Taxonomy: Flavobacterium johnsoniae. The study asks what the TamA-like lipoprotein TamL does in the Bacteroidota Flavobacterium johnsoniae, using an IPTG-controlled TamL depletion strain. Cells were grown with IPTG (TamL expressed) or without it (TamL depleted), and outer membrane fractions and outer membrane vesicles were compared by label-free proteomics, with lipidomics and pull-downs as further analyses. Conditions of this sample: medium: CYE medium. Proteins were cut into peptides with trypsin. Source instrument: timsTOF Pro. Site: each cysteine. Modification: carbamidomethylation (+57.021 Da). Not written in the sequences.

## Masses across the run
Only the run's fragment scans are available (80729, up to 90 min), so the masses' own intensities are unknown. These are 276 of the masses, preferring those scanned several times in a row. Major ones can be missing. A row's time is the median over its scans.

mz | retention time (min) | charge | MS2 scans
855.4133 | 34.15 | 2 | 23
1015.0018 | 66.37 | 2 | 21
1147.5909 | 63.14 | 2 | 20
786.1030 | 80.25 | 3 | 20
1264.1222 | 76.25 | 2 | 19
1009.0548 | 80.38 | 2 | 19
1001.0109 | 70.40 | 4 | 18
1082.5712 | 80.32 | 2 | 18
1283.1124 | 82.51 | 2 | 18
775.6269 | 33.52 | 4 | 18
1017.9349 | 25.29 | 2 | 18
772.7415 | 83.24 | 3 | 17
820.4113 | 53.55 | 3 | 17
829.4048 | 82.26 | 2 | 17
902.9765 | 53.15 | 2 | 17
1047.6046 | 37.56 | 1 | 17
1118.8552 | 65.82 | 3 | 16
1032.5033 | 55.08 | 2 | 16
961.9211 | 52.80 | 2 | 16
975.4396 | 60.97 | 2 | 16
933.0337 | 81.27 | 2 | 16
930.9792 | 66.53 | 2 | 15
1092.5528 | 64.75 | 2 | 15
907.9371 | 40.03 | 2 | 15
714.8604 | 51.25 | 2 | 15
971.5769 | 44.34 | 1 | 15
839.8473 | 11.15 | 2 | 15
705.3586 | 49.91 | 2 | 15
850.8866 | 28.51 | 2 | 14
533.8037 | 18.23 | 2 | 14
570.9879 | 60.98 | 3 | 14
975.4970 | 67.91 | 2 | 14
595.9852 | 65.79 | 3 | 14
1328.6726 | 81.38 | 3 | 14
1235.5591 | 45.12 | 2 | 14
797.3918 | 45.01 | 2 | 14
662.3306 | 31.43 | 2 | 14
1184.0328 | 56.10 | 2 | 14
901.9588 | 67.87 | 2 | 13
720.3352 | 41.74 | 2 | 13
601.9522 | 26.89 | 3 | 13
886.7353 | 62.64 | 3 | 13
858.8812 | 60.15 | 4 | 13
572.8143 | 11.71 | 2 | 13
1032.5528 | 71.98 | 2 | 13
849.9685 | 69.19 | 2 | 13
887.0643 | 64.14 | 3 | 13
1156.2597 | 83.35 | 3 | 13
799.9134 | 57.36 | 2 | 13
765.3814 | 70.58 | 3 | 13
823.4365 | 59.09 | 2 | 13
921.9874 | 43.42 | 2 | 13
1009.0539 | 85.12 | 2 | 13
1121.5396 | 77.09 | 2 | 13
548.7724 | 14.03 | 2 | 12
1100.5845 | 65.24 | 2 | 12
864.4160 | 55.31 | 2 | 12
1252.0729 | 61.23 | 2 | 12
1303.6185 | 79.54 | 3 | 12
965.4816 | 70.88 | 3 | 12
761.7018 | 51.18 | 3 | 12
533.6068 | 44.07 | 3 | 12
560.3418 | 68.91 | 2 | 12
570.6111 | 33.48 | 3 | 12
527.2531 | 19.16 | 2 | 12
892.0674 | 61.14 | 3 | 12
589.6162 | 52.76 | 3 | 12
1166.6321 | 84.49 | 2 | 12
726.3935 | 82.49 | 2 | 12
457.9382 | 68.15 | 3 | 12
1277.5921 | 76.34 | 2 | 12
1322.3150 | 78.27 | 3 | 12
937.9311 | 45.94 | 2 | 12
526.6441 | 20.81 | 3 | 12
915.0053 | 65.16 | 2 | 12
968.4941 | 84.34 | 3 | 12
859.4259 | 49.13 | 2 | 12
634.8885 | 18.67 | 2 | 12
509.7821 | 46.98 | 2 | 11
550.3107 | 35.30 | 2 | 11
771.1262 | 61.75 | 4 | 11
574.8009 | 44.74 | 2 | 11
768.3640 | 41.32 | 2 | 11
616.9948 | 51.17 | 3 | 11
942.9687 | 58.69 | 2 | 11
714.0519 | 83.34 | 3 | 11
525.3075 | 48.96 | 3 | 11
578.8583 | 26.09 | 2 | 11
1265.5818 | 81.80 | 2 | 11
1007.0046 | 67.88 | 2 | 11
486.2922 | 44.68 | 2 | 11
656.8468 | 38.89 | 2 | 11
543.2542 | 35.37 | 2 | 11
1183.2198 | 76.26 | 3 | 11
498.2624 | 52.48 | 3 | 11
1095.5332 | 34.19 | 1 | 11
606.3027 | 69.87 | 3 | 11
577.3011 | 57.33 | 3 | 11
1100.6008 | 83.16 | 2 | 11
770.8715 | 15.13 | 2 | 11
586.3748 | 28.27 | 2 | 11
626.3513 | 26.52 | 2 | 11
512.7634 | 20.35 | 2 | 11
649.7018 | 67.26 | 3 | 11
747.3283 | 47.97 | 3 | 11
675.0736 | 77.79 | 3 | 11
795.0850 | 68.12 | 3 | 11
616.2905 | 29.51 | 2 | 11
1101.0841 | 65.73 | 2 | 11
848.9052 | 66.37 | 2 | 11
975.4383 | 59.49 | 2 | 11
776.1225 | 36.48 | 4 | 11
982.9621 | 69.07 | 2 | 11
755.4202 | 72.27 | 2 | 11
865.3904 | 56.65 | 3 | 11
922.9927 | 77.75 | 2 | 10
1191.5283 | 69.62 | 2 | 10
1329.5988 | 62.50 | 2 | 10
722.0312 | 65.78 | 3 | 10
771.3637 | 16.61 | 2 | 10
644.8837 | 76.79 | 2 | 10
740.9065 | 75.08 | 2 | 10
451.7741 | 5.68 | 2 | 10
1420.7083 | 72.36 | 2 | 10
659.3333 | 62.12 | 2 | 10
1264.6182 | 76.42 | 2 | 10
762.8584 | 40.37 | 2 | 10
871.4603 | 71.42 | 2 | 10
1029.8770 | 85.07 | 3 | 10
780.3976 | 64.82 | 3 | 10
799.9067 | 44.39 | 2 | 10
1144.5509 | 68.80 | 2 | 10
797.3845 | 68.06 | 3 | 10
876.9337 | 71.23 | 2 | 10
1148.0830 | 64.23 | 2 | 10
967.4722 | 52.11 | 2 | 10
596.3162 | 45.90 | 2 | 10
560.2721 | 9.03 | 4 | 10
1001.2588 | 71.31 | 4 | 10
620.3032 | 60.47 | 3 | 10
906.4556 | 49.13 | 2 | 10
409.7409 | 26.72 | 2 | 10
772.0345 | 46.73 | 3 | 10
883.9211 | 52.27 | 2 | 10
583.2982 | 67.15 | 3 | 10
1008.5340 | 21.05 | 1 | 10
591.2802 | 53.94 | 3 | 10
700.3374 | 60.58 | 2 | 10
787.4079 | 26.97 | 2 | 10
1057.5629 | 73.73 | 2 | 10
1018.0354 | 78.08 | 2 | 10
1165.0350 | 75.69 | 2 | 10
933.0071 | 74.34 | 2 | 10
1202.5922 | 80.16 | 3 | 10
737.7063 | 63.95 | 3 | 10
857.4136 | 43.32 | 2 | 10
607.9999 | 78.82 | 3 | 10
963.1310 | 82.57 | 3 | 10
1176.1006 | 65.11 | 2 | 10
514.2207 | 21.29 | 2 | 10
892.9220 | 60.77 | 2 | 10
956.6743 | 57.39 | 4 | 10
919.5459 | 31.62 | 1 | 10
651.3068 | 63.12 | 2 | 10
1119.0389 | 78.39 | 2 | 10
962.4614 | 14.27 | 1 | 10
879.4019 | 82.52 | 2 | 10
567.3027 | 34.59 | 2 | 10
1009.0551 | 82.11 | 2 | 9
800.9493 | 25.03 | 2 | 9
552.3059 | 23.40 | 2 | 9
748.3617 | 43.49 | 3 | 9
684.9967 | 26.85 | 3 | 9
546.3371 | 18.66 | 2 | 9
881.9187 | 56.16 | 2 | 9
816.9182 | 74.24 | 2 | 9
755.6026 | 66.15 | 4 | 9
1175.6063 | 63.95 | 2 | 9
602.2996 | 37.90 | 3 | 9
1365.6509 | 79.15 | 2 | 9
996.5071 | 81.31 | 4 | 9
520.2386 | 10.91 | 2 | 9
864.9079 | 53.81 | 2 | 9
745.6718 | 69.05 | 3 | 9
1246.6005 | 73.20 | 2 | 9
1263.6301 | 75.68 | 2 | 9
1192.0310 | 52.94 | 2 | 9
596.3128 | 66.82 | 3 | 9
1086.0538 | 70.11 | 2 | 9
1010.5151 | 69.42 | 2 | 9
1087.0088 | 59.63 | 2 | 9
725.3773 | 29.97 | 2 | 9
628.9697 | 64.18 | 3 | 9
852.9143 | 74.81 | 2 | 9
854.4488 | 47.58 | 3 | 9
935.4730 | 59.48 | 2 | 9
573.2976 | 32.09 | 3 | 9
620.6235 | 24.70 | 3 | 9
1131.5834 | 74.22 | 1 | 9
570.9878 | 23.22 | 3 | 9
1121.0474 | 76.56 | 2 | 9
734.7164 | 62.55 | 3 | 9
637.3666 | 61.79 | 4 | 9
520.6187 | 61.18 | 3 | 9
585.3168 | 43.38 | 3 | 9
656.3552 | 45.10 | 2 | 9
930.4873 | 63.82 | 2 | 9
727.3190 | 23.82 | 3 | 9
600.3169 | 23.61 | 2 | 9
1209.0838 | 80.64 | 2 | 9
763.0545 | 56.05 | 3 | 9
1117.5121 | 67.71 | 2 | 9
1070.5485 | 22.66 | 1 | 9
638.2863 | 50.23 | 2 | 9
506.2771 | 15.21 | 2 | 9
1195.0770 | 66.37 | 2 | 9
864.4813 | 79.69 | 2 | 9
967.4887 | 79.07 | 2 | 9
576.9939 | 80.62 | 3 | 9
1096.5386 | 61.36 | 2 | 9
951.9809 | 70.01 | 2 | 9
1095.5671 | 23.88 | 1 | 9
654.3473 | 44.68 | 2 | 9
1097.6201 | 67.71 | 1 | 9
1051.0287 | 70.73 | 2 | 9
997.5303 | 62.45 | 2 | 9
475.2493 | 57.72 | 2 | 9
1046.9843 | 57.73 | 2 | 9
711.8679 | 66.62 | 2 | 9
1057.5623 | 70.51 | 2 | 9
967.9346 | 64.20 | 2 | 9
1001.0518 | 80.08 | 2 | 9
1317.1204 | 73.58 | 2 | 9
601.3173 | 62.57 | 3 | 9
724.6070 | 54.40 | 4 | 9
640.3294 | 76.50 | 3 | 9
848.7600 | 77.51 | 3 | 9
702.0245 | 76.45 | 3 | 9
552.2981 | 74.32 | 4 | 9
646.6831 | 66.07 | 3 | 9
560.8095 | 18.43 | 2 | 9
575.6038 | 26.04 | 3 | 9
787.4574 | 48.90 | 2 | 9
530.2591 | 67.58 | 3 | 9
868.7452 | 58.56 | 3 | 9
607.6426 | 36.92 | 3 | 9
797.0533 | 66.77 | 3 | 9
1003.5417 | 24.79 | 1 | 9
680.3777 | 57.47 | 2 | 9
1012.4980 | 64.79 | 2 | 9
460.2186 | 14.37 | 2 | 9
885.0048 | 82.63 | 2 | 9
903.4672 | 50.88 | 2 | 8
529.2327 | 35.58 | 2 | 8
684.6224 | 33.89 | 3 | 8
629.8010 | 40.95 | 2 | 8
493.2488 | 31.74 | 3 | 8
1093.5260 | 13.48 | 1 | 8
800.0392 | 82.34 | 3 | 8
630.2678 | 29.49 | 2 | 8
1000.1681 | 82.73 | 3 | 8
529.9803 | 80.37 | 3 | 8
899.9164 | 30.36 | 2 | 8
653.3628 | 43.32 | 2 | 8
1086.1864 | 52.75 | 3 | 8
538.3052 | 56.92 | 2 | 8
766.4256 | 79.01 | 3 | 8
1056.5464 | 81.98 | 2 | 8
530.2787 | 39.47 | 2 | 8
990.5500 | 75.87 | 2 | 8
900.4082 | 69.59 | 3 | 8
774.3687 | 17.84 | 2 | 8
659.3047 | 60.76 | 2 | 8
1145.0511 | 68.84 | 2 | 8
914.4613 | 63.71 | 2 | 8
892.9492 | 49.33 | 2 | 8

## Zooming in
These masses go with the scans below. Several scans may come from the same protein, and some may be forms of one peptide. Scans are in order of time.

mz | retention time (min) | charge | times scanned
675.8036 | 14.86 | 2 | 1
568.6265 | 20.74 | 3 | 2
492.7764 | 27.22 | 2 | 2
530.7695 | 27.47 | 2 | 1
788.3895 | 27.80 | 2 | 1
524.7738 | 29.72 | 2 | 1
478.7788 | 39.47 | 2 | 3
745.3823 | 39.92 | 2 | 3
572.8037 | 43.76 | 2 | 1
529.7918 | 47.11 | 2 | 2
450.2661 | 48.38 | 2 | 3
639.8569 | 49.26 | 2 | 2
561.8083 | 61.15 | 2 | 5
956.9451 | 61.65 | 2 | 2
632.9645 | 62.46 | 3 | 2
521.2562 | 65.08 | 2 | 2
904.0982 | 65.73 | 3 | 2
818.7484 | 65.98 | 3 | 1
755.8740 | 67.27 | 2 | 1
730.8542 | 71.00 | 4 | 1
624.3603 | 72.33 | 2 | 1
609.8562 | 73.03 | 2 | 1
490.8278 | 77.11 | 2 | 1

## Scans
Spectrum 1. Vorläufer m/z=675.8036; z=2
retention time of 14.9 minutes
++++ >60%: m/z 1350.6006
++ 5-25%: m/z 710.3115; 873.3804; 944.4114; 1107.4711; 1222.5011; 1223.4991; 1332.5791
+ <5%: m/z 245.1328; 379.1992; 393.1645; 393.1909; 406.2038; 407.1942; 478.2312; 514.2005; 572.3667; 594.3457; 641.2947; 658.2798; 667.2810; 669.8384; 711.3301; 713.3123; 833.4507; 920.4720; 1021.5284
Candidates, best first:
#1 KDYAYTESSMR - 0.95
Peaks accounted for: y3 +SMR 393.1909, y6 +TES 710.3115, y7 +Y 873.3804, y8 +A 944.4114, y9 +Y 1107.4711, y10 +D 1222.5011, b3 +KDY 407.1942, b4 +A 478.2312, b5 +Y 641.2947, a3 379.1992, parent-NH3++ 667.2810, parent 1350.6006, y10 isotope 1223.4991

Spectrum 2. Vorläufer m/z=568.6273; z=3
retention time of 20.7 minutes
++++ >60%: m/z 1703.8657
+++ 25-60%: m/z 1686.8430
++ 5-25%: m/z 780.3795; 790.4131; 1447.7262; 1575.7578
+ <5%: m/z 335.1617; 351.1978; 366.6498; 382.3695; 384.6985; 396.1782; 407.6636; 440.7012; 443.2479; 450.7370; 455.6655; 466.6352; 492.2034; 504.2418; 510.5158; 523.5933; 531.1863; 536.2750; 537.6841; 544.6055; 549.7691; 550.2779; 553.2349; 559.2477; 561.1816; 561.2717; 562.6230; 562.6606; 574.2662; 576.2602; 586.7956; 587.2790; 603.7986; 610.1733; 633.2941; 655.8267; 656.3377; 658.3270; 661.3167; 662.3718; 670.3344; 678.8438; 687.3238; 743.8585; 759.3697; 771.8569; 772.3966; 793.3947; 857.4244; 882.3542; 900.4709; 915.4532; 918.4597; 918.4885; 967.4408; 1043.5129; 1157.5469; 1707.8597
Candidates, best first:
#1 KEGEDKVQEQIAMAK - 0.90
Peaks accounted for: y7 790.4131, y8 +Q 918.4597, y14 1575.7578, b6 687.3238, b9 +VQE 1043.5129, b13++ 743.8585, y7-H2O 772.3966, y8-H2O 900.4709, y8-H2O++ 450.7370, b6-H2O++ 335.1617, b7-H2O++ 384.6985, parent-H2O+++ 562.6230

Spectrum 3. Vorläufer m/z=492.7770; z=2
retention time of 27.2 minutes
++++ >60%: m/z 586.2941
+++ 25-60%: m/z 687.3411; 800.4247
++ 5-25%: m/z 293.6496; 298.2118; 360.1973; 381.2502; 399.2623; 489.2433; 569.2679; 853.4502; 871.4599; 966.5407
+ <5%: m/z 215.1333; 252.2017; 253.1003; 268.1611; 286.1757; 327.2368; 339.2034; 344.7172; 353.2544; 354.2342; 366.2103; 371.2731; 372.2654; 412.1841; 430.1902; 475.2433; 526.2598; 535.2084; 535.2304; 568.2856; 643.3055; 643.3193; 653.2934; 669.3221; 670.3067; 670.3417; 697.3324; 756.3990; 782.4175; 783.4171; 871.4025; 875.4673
Candidates, best first:
#1 AIIVPDGGSR - 0.55
Peaks accounted for: y7 687.3411, y8 +I 800.4247, b3 +AII 298.2118, y7-H2O 669.3221, y7-NH3 670.3067, y8-H2O 782.4175, y8-H2O isotope 783.4171

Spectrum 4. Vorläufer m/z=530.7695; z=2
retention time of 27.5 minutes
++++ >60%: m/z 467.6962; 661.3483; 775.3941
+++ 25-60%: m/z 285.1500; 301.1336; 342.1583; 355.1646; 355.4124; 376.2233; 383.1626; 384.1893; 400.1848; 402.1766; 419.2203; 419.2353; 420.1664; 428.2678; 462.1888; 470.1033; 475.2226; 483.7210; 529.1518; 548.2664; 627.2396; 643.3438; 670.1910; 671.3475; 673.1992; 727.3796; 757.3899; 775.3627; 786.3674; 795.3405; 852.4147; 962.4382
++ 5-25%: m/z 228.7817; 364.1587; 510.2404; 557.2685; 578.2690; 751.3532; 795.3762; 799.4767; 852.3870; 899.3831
Candidates, best first:
#1 DGLNLQ(deam)GTNK - 0.75
Peaks accounted for: y4 419.2203, y5 +Q(deam) 548.2664, y6 +L 661.3483, y7 +N 775.3941, b4 400.1848, y6-H2O 643.3438, y7-H2O 757.3899, b4-NH3 383.1626

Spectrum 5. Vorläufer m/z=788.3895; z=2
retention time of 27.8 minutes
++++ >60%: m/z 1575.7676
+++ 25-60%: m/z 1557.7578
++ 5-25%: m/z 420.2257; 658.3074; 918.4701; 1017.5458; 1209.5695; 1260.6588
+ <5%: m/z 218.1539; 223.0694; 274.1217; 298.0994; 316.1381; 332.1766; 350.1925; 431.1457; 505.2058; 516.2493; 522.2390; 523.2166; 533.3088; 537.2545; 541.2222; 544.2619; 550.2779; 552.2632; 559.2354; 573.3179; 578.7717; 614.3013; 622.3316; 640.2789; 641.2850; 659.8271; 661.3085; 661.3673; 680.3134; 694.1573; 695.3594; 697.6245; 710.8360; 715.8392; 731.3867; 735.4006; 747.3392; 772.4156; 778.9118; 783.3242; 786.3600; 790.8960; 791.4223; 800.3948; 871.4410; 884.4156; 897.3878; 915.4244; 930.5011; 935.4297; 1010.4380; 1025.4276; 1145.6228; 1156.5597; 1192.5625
Candidates, best first:
#1 EGEDKVQEQIAMAK - 0.99
Peaks accounted for: y2 +AK 218.1539, y4 +AM 420.2257, y5 +I 533.3088, y6 +Q 661.3673, y8 +QE 918.4701, y9 +V 1017.5458, y10 +K 1145.6228, y10++ 573.3179, y11 +D 1260.6588, y12++ +E 695.3594, b4 431.1457, b5 +K 559.2354, b6 +V 658.3074, b7 +Q 786.3600, b9++ +EQ 522.2390, b10 +I 1156.5597, b10++ 578.7717, b11++ +A 614.3013, y7-H2O 772.4156, y11-NH3++ 622.3316, b3-H2O 298.0994, b5-H2O 541.2222, b6-NH3 641.2850, b8-H2O 897.3878, b11-H2O 1209.5695, parent 1575.7676, int(AMA) 274.1217

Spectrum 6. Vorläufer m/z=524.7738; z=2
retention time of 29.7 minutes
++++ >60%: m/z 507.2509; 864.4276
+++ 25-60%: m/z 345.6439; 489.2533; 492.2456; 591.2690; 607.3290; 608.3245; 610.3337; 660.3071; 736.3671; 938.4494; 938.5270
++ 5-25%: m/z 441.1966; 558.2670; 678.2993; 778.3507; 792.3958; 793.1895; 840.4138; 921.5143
Candidates, best first:
#1 ALQESMITR - 0.99
Peaks accounted for: y5 607.3290, y6 +E 736.3671, y7 +Q 864.4276, y8++ +L 489.2533, b6 660.3071

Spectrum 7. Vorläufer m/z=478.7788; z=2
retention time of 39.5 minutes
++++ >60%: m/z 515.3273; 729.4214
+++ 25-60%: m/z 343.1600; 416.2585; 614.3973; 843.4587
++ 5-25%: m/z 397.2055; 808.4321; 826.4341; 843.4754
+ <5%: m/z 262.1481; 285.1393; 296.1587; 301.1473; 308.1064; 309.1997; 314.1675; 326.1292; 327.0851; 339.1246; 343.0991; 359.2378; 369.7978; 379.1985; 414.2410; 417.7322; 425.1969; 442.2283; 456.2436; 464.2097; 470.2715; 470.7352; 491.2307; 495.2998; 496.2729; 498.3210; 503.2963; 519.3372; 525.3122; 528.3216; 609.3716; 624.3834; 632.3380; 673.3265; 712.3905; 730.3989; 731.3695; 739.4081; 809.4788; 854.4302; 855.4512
Candidates, best first:
#1 LNDVVGLAR - 0.99
Peaks accounted for: y3 +LAR 359.2378, y4 +G 416.2585, y5 +V 515.3273, y6 +V 614.3973, y7 +D 729.4214, b3 +LND 343.1600, b4 +V 442.2283, y7-NH3 712.3905, y8-NH3 826.4341, b3-NH3 326.1292, b4-NH3 425.1969, int(DVV) 314.1675

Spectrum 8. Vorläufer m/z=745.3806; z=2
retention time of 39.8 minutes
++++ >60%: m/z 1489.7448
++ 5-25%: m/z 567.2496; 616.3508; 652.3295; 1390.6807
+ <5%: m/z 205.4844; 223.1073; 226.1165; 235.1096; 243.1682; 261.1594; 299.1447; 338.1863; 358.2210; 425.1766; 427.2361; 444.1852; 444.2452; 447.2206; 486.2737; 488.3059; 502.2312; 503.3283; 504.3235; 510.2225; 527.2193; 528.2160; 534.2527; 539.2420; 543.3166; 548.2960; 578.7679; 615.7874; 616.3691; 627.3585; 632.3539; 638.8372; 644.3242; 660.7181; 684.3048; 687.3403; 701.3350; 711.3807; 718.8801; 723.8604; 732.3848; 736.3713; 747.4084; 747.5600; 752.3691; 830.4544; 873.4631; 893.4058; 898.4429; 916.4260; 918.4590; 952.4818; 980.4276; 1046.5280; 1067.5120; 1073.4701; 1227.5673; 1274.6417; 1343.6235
Candidates, best first:
#1 VSKEQWDEVEIK - 0.99
Peaks accounted for: y4 488.3059, y6 +DE 732.3848, y7 +W 918.4590, y8 +Q 1046.5280, y10++ +KE 652.3295, y11 +S 1390.6807, b4 444.2452, b10++ 615.7874, b11 +I 1343.6235, y2-NH3 243.1682, y11-NH3++ 687.3403, parent-H2O++ 736.3713, parent 1489.7448

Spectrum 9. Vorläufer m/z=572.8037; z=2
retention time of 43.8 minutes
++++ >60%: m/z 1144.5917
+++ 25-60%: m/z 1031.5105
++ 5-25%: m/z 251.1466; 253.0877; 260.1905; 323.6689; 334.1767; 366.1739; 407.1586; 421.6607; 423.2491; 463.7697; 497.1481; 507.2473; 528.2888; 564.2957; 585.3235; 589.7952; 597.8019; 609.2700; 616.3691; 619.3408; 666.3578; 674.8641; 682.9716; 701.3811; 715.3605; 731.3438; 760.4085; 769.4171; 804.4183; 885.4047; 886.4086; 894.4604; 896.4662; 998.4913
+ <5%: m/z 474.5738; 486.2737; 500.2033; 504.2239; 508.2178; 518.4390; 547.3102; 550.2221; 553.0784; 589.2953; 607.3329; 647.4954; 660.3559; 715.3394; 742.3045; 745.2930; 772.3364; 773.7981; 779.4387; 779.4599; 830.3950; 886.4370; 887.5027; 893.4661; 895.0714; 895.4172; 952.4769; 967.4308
Candidates, best first:
#1 IHDLQDYIK - 0.98
Peaks accounted for: y5 666.3578, y6 +L 779.4387, y7 +D 894.4604, y8 +H 1031.5105, b2 +IH 251.1466, b3 +D 366.1739, b7 885.4047, b8 +I 998.4913, y8-H2O++ 507.2473, parent-NH3++ 564.2957, parent 1144.5917, b7 isotope 886.4086

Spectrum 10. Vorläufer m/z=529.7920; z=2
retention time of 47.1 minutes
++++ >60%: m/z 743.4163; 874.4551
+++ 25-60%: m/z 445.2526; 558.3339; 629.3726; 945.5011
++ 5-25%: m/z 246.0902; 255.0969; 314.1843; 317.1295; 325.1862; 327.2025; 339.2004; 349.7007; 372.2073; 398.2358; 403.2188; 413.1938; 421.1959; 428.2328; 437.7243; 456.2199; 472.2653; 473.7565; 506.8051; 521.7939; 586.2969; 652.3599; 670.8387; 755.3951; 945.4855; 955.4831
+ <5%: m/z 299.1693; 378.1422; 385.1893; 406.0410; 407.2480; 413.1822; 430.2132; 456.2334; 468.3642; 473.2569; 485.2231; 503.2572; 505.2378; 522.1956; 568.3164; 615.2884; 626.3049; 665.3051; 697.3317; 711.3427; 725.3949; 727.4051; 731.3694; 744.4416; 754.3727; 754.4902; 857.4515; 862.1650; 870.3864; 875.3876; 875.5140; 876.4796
Candidates, best first:
#1 IAMNALNVGR - 0.99
Peaks accounted for: y4 445.2526, y5 +L 558.3339, y6 +A 629.3726, y7 +N 743.4163, y7++ 372.2073, y8 +M 874.4551, y8++ 437.7243, y9 +A 945.5011, y9++ 473.2569, b4 430.2132, y3-NH3 314.1843, y4-NH3 428.2328, b4-NH3 413.1822, b7-NH3 711.3427, int(MN) 246.0902, int(NAL) 299.1693, int(AMN) 317.1295, int(LNV) 327.2025

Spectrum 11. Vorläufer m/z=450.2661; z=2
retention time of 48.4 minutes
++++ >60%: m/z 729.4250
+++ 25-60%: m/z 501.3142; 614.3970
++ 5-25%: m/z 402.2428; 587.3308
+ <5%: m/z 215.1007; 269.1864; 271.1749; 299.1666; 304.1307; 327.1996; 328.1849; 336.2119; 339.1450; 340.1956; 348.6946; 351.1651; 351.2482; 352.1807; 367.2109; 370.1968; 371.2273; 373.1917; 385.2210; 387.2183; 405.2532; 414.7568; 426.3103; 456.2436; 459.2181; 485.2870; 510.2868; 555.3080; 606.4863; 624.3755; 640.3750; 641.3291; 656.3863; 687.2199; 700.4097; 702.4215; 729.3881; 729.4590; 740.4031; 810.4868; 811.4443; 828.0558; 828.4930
Candidates, best first:
#1 AVDIVNLR - 0.99
Peaks accounted for: y3 +NLR 402.2428, y4 +V 501.3142, y5 +I 614.3970, y6 +D 729.4250, y7 +V 828.4930, y2-NH3 271.1749, y3-NH3 385.2210, y7-H2O 810.4868, int(VD) 215.1007, int(IVN) 327.1996, int(VDI) 328.1849

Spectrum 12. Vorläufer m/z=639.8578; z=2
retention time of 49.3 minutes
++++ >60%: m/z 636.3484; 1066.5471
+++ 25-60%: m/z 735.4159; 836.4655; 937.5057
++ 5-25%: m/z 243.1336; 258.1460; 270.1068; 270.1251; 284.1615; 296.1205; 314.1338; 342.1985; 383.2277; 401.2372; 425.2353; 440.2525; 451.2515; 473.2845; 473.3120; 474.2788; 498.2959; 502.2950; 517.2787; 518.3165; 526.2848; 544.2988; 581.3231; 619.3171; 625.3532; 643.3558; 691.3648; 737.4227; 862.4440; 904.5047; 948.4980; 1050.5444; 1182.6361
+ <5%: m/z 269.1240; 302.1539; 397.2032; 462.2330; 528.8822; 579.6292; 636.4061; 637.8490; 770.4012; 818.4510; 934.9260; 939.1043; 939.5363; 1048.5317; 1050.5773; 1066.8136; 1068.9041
Candidates, best first:
#1 VLETTVYGLQR - 0.99
Peaks accounted for: y4 473.2845, y5 +Y 636.3484, y6 +V 735.4159, y7 +T 836.4655, y8 +T 937.5057, y9 +E 1066.5471, b3 +VLE 342.1985, b5 +TT 544.2988, y5-NH3 619.3171, y7-H2O 818.4510, y9-H2O 1048.5317, y10-H2O++ 581.3231, b4-H2O 425.2353, b5-H2O 526.2848, b6-H2O 625.3532, int(LE) 243.1336, int(YGLQ) 462.2330

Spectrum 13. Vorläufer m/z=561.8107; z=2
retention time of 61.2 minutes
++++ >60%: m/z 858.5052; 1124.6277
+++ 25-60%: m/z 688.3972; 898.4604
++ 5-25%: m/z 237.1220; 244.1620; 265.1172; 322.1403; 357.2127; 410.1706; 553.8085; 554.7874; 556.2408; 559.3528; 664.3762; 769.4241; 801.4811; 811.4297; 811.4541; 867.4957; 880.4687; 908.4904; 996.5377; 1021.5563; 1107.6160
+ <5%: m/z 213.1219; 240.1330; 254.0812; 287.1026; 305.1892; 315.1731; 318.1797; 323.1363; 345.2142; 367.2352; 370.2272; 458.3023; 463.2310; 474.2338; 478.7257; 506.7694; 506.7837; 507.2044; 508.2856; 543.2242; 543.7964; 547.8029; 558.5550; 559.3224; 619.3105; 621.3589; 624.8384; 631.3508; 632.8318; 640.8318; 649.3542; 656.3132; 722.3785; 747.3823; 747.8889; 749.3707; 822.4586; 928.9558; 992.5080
Candidates, best first:
#1 TYGLETIGLR - 0.99
Peaks accounted for: y4 458.3023, y5 +T 559.3528, y6 +E 688.3972, y7 +L 801.4811, y8 +G 858.5052, y9 +Y 1021.5563, b2 +TY 265.1172, b3 +G 322.1403, a2 237.1220

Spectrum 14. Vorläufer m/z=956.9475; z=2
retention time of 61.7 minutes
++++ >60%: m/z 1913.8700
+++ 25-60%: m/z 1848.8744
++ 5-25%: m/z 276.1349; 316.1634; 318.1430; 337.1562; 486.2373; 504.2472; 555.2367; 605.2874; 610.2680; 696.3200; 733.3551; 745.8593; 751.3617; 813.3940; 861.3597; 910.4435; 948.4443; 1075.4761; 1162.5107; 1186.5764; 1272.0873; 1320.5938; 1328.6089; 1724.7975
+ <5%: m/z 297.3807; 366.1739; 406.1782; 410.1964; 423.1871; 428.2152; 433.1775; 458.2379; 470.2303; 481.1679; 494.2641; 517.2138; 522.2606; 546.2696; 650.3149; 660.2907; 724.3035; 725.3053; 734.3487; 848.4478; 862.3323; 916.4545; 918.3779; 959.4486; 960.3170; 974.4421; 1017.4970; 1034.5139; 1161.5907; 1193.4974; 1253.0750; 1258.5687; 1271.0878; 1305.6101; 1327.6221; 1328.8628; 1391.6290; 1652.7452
Candidates, best first:
#1 STFSVAGTSTLHDWEM(ox)K - 0.90
Peaks accounted for: y5 724.3035, y6 +H 861.3597, y7 +L 974.4421, y8 +T 1075.4761, y9 +S 1162.5107, y11 +GT 1320.5938, y12 +A 1391.6290, y12++ 696.3200, y15 +FSV 1724.7975, b4 423.1871, b5 +V 522.2606, b7 +AG 650.3149, b8 +T 751.3617, b14++ 745.8593, y7-CH4SO 910.4435, y12-CH4SO 1327.6221, b3-H2O 318.1430, b5-H2O 504.2472, b8-H2O 733.3551, b11-H2O 1034.5139, a5 494.2641, parent-NH3++ 948.4443

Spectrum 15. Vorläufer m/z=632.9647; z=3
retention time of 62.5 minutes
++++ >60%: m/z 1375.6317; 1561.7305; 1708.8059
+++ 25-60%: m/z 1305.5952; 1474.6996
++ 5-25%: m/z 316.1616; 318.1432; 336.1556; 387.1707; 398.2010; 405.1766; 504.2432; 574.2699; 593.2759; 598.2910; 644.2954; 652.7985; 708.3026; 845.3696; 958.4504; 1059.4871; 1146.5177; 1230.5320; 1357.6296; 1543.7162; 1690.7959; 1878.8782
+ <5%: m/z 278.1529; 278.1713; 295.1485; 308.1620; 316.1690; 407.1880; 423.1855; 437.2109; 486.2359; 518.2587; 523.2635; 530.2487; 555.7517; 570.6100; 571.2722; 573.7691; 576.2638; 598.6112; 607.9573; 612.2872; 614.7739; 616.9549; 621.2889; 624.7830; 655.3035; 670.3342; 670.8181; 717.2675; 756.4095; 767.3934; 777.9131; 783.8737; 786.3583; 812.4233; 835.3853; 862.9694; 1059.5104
Compared with scan 14, the neutral mass is about 16.01 Da lighter. Shared peaks include scan 14's b4. Shifted by that mass: scan 14's y5 to 708.3026, y6 to 845.3696, y7 to 958.4504, y8 to 1059.4871, y9 to 1146.5177.
Candidates, best first:
#1 STFSVAGTSTLHDWEMK - 0.99
Peaks accounted for: y2 +MK 278.1529, y3 +E 407.1880, y4 +W 593.2759, y5 +D 708.3026, y6 +H 845.3696, y7 +L 958.4504, y8 +T 1059.4871, y8++ 530.2487, y9 +S 1146.5177, y9++ 573.7691, y12 +AGT 1375.6317, y13 +V 1474.6996, y14 +S 1561.7305, y15 +F 1708.8059, b3 +STF 336.1556, b4 +S 423.1855, b13++ 652.7985, y10-NH3 1230.5320, y11-NH3++ 644.2954, y12-H2O 1357.6296, y14-H2O 1543.7162, y15-H2O 1690.7959, b3-H2O 318.1432, b4-H2O 405.1766, b5-H2O 504.2432, a3 308.1620

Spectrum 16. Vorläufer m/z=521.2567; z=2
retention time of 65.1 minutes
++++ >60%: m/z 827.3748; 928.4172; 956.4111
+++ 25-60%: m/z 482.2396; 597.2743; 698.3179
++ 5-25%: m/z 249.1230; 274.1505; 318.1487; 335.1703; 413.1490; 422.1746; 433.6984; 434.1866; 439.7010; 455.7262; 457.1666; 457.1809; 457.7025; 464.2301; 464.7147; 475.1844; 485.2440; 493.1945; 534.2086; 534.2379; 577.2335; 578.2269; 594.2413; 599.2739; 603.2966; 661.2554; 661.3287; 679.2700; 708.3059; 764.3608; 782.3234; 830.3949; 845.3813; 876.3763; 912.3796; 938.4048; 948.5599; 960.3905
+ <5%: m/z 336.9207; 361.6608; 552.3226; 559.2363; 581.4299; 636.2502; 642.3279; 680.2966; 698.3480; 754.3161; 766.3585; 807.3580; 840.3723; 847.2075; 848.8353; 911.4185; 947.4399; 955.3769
Candidates, best first: no reliable match

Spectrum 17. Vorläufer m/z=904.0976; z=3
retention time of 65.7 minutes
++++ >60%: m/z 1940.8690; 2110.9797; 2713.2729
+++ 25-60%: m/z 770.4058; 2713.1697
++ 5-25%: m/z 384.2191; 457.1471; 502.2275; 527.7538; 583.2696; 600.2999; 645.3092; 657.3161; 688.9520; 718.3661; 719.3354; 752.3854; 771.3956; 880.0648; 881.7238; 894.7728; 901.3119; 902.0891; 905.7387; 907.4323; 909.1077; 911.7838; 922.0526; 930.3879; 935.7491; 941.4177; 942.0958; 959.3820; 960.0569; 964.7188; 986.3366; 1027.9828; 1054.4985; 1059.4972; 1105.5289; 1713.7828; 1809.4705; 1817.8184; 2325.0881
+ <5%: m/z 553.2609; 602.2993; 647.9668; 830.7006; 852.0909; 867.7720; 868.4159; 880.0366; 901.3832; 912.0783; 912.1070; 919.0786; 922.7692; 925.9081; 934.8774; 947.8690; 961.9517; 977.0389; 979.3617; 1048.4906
Candidates, best first:
#1 TDGLNVGLPEGQMGNSEVGHMNLGAGR - 0.60
Peaks accounted for: y7 718.3661, y19 1940.8690, y21 +GL 2110.9797, y22++ +V 1105.5289, b6 600.2999, b7 +G 657.3161, b8 +L 770.4058, b6-NH3 583.2696

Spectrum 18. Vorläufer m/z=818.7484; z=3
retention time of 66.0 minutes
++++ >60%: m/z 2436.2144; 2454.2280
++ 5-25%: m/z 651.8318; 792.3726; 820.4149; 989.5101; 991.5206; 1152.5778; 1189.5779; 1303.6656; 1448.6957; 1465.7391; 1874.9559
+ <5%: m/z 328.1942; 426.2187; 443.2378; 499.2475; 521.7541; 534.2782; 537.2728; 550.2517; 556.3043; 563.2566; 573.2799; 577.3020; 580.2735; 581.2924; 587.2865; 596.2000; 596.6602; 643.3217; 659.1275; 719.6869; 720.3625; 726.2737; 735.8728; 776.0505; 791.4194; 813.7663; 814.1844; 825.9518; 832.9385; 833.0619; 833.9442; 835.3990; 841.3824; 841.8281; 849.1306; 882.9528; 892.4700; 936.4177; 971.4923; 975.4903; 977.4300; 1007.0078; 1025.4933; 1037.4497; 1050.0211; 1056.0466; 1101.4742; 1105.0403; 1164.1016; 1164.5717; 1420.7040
Candidates, best first:
#1 QNLSHPDLHFIYPTVTTEDVK - 0.50
#2 QNISHPDLHFIYPTVTTEDVK - 0.50
I/L variants: identical fragment masses.
Fragments explained for the first candidate: y7 791.4194, y8 +T 892.4700, y9 +P 989.5101, y10 +Y 1152.5778, y16 1874.9559, y18++ +SH 1050.0211, b5 580.2735, b7 +PD 792.3726, b9++ +LH 521.7541, b10 +F 1189.5779, b11++ +I 651.8318, b12 +Y 1465.7391, b19++ 1105.0403, y5-H2O 573.2799, y9-H2O 971.4923, b5-NH3 563.2566, b9-NH3 1025.4933, b11-NH3++ 643.3217, b12-NH3 1448.6957, a3 328.1942, parent 2454.2280

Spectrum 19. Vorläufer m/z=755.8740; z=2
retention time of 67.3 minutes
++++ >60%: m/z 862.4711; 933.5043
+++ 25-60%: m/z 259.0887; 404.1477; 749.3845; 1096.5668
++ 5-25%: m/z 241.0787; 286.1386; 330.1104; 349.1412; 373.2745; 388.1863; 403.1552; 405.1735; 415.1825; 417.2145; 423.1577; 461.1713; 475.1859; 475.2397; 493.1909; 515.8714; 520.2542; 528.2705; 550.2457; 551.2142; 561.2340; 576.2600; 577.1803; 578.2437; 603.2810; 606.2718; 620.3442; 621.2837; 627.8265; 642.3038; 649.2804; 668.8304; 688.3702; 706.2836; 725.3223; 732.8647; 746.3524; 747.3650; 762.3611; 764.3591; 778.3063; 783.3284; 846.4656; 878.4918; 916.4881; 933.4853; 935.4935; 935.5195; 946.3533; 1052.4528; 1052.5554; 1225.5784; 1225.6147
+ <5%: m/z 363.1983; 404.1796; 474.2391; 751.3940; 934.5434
Candidates, best first:
#1 GVEEYAIECSILK - 0.99
Peaks accounted for: y3 +ILK 373.2745, y5 +CS 620.3442, y6 +E 749.3845, y7 +I 862.4711, y8 +A 933.5043, y9 +Y 1096.5668, y10 +E 1225.6147, b3 +GVE 286.1386, b4 +E 415.1825, b5 +Y 578.2437, b6 +A 649.2804, b7 +I 762.3611, y8-NH3 916.4881, y11-H2O++ 668.8304, a5 550.2457, a6 621.2837, parent-NH3++ 747.3650, int(CSIL) 474.2391, int(EEYA) 493.1909

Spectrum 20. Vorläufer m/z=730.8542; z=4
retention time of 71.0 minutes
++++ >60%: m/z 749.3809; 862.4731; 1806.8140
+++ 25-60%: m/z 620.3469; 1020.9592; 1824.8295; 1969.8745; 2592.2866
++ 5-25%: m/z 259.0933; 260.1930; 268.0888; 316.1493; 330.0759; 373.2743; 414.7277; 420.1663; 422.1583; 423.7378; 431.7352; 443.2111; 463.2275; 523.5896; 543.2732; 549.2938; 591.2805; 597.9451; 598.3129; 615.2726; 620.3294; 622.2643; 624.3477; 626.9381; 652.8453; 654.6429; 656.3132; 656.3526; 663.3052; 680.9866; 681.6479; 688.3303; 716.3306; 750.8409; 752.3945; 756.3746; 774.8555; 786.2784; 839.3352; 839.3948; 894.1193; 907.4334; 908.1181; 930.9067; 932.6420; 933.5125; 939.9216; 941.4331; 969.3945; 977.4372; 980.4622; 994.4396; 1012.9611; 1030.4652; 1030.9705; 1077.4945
Compared with scan 19, the neutral mass is about 1409.65 Da heavier. Shared peaks include that scan's y3, y5, y6, y7 and y8. Moved by the same mass: scan 19's b4 to 1824.8295 (b17 here).
Candidates, best first:
#1 EAEGTSHQEAELKGVEEYAIECSILK - 0.90
Peaks accounted for: y2 +LK 260.1930, y3 +I 373.2743, y5 +CS 620.3469, y6 +E 749.3809, y7 +I 862.4731, y7++ 431.7352, y8 +A 933.5125, y24+++ 907.4334, b9 969.3945, b17 1824.8295, b18++ +Y 994.4396, b18+++ 663.3052, b15-H2O++ 774.8555, b16-H2O++ 839.3948, b17-H2O 1806.8140, b18-H2O 1969.8745, b19-H2O++ 1020.9592, b20-H2O++ 1077.4945, int(EE) 259.0933, int(EEY) 422.1583, int(EAEL) 443.2111

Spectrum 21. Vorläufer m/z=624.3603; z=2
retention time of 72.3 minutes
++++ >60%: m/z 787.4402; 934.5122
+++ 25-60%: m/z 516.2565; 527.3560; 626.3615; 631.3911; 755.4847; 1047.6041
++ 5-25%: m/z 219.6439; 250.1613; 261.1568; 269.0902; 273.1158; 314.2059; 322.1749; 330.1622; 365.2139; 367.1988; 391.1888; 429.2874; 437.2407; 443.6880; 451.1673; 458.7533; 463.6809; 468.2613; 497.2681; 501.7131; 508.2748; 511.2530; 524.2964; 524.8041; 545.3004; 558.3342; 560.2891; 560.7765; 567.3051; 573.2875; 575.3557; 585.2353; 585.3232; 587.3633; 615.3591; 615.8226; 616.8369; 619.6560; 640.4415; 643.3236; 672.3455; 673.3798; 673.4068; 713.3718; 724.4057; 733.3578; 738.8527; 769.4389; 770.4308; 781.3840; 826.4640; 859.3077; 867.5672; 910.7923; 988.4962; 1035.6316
Candidates, best first:
#1 SLLFNSANLIR - 0.90
Peaks accounted for: y6 673.4068, y7 +N 787.4402, y8 +F 934.5122, y9 +L 1047.6041, y9++ 524.2964, b3 +SLL 314.2059, y7-H2O 769.4389, y7-NH3 770.4308, y8-H2O++ 458.7533, parent-H2O++ 615.3591

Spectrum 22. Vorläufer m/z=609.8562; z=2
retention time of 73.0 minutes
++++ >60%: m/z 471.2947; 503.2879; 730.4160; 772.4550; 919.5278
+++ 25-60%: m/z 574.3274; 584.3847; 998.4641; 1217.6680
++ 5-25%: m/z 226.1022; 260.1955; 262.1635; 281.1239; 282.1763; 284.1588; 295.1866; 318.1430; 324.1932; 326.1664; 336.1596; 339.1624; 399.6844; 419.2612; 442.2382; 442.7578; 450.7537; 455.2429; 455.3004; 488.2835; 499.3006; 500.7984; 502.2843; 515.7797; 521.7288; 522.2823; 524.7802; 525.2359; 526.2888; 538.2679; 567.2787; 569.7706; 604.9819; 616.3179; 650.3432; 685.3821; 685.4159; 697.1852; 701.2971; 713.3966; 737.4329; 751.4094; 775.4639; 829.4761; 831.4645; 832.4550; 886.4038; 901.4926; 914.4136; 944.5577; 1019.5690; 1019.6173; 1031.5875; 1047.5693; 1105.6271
Candidates, best first:
#1 ISVFSTLPNLK - 0.99
Peaks accounted for: y2 +LK 260.1955, y4 +PN 471.2947, y5 +L 584.3847, y6 +T 685.4159, y7 +S 772.4550, y8 +F 919.5278, y10 +SV 1105.6271, y9-H2O++ 500.7984, b3-H2O 282.1763, b7-H2O 730.4160
Probably mixed in: HNFGENVSLTGVAGGTIR/3 at m/z 610.31, with y6 574.3274, y9 831.4645, y10 944.5577, b9 998.4641, y11 1031.5875

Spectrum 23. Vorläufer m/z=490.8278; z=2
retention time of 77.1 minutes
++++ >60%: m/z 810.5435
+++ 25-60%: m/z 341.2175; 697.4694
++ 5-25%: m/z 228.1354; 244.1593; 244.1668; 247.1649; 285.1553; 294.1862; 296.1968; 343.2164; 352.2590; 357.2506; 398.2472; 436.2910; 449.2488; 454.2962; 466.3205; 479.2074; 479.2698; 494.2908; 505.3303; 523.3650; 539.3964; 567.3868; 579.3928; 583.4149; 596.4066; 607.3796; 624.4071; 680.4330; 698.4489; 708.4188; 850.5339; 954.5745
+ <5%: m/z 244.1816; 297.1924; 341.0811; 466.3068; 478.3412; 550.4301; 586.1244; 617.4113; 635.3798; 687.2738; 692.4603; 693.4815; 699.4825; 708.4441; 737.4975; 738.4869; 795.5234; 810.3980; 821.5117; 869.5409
Candidates, best first:
#1 GIINLLIPK - 0.99
Peaks accounted for: y2 +PK 244.1668, y3 +I 357.2506, y5 +LL 583.4149, y6 +N 697.4694, y7 +I 810.5435, b4 398.2472, b6 +LL 624.4071, b7 +I 737.4975, y6-NH3 680.4330, b5-NH3 494.2908, b6-NH3 607.3796, int(IN) 228.1354, int(IIN) 341.2175

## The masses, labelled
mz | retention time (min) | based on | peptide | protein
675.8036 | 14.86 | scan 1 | KDYAYTESSMR | Acyl-CoA dehydrogenase domain protein (A5FAM0)
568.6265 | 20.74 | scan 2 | KEGEDKVQEQIAMAK | Acyl-CoA dehydrogenase domain protein (A5FAM0)
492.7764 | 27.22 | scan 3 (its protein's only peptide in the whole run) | AIIVPDGGSR (uncertain) | Ketoacyl-ACP synthase III (A0A1J7BSE8), if the peptide is right (rests on one peptide)
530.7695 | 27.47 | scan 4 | DGLNLQ(deam)GTNK (uncertain) | Lipid/polyisoprenoid-binding YceI-like domain-containing protein (A5FJ04), if the peptide is right
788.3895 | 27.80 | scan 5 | EGEDKVQEQIAMAK | Acyl-CoA dehydrogenase domain protein (A5FAM0)
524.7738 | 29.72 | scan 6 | ALQESMITR | DNA-binding transcriptional response regulator, NtrC family, contains REC, AAA-type ATPase, and a Fis-type DNA-binding domains (A0A1M5JPQ4)
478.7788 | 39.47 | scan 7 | LNDVVGLAR | nuoB
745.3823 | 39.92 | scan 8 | VSKEQWDEVEIK | Histidine kinase-, DNA gyrase B-, and HSP90-like ATPase (A5FFI5)
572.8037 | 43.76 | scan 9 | IHDLQDYIK | gpmI
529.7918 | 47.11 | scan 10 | IAMNALNVGR | Acyl-CoA dehydrogenase domain protein (A5FAM0)
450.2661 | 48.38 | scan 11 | AVDIVNLR | Acyl-CoA dehydrogenase domain protein (A5FAM0)
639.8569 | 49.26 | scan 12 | VLETTVYGLQR | Histidine kinase-, DNA gyrase B-, and HSP90-like ATPase (A5FFI5)
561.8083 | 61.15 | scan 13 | TYGLETIGLR | NAD-dependent epimerase/dehydratase (A5FN21)
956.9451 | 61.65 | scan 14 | STFSVAGTSTLHDWEM(ox)K | Lipid/polyisoprenoid-binding YceI-like domain-containing protein (A5FJ04)
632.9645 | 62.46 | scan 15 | STFSVAGTSTLHDWEMK | Lipid/polyisoprenoid-binding YceI-like domain-containing protein (A5FJ04)
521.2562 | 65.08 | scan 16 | no label | -
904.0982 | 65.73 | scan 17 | TDGLNVGLPEGQMGNSEVGHMNLGAGR (uncertain) | gpmI, if the peptide is right
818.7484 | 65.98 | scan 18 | QNLSHPDLHFIYPTVTTEDVK (I or L uncertain) | DNA polymerase-3 subunit delta (A0A1M5RIQ4)
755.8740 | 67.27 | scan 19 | GVEEYAIECSILK | Acyl-CoA dehydrogenase domain protein (A5FAM0)
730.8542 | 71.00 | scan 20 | EAEGTSHQEAELKGVEEYAIECSILK | Acyl-CoA dehydrogenase domain protein (A5FAM0)
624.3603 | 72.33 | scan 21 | SLLFNSANLIR | Uncharacterized protein (A5FFH0)
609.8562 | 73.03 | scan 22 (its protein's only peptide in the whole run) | ISVFSTLPNLK | Leucine-rich repeat domain-containing protein (A5FEK9) (rests on one peptide)
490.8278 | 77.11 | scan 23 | GIINLLIPK | Uncharacterized protein (A5FFH0)

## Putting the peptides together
- Scans 1, 2, 5, 10, 11, 19 and 20: 7 peptides of Acyl-CoA dehydrogenase domain protein (Fjoh_4756, A5FAM0). These scans cover residues 60-70, 261-270, 341-366, 522-536 and 542-549 of its 601 residues.
- Scans 8 and 12: 2 peptides of Histidine kinase-, DNA gyrase B-, and HSP90-like ATPase (Fjoh_3010, A5FFI5). These scans cover residues 296-306 and 666-677 of its 793 residues.
- Scans 21 and 23: 2 peptides of Uncharacterized protein (Fjoh_3030, A5FFH0). These scans cover residues 86-96 and 190-198 of its 327 residues.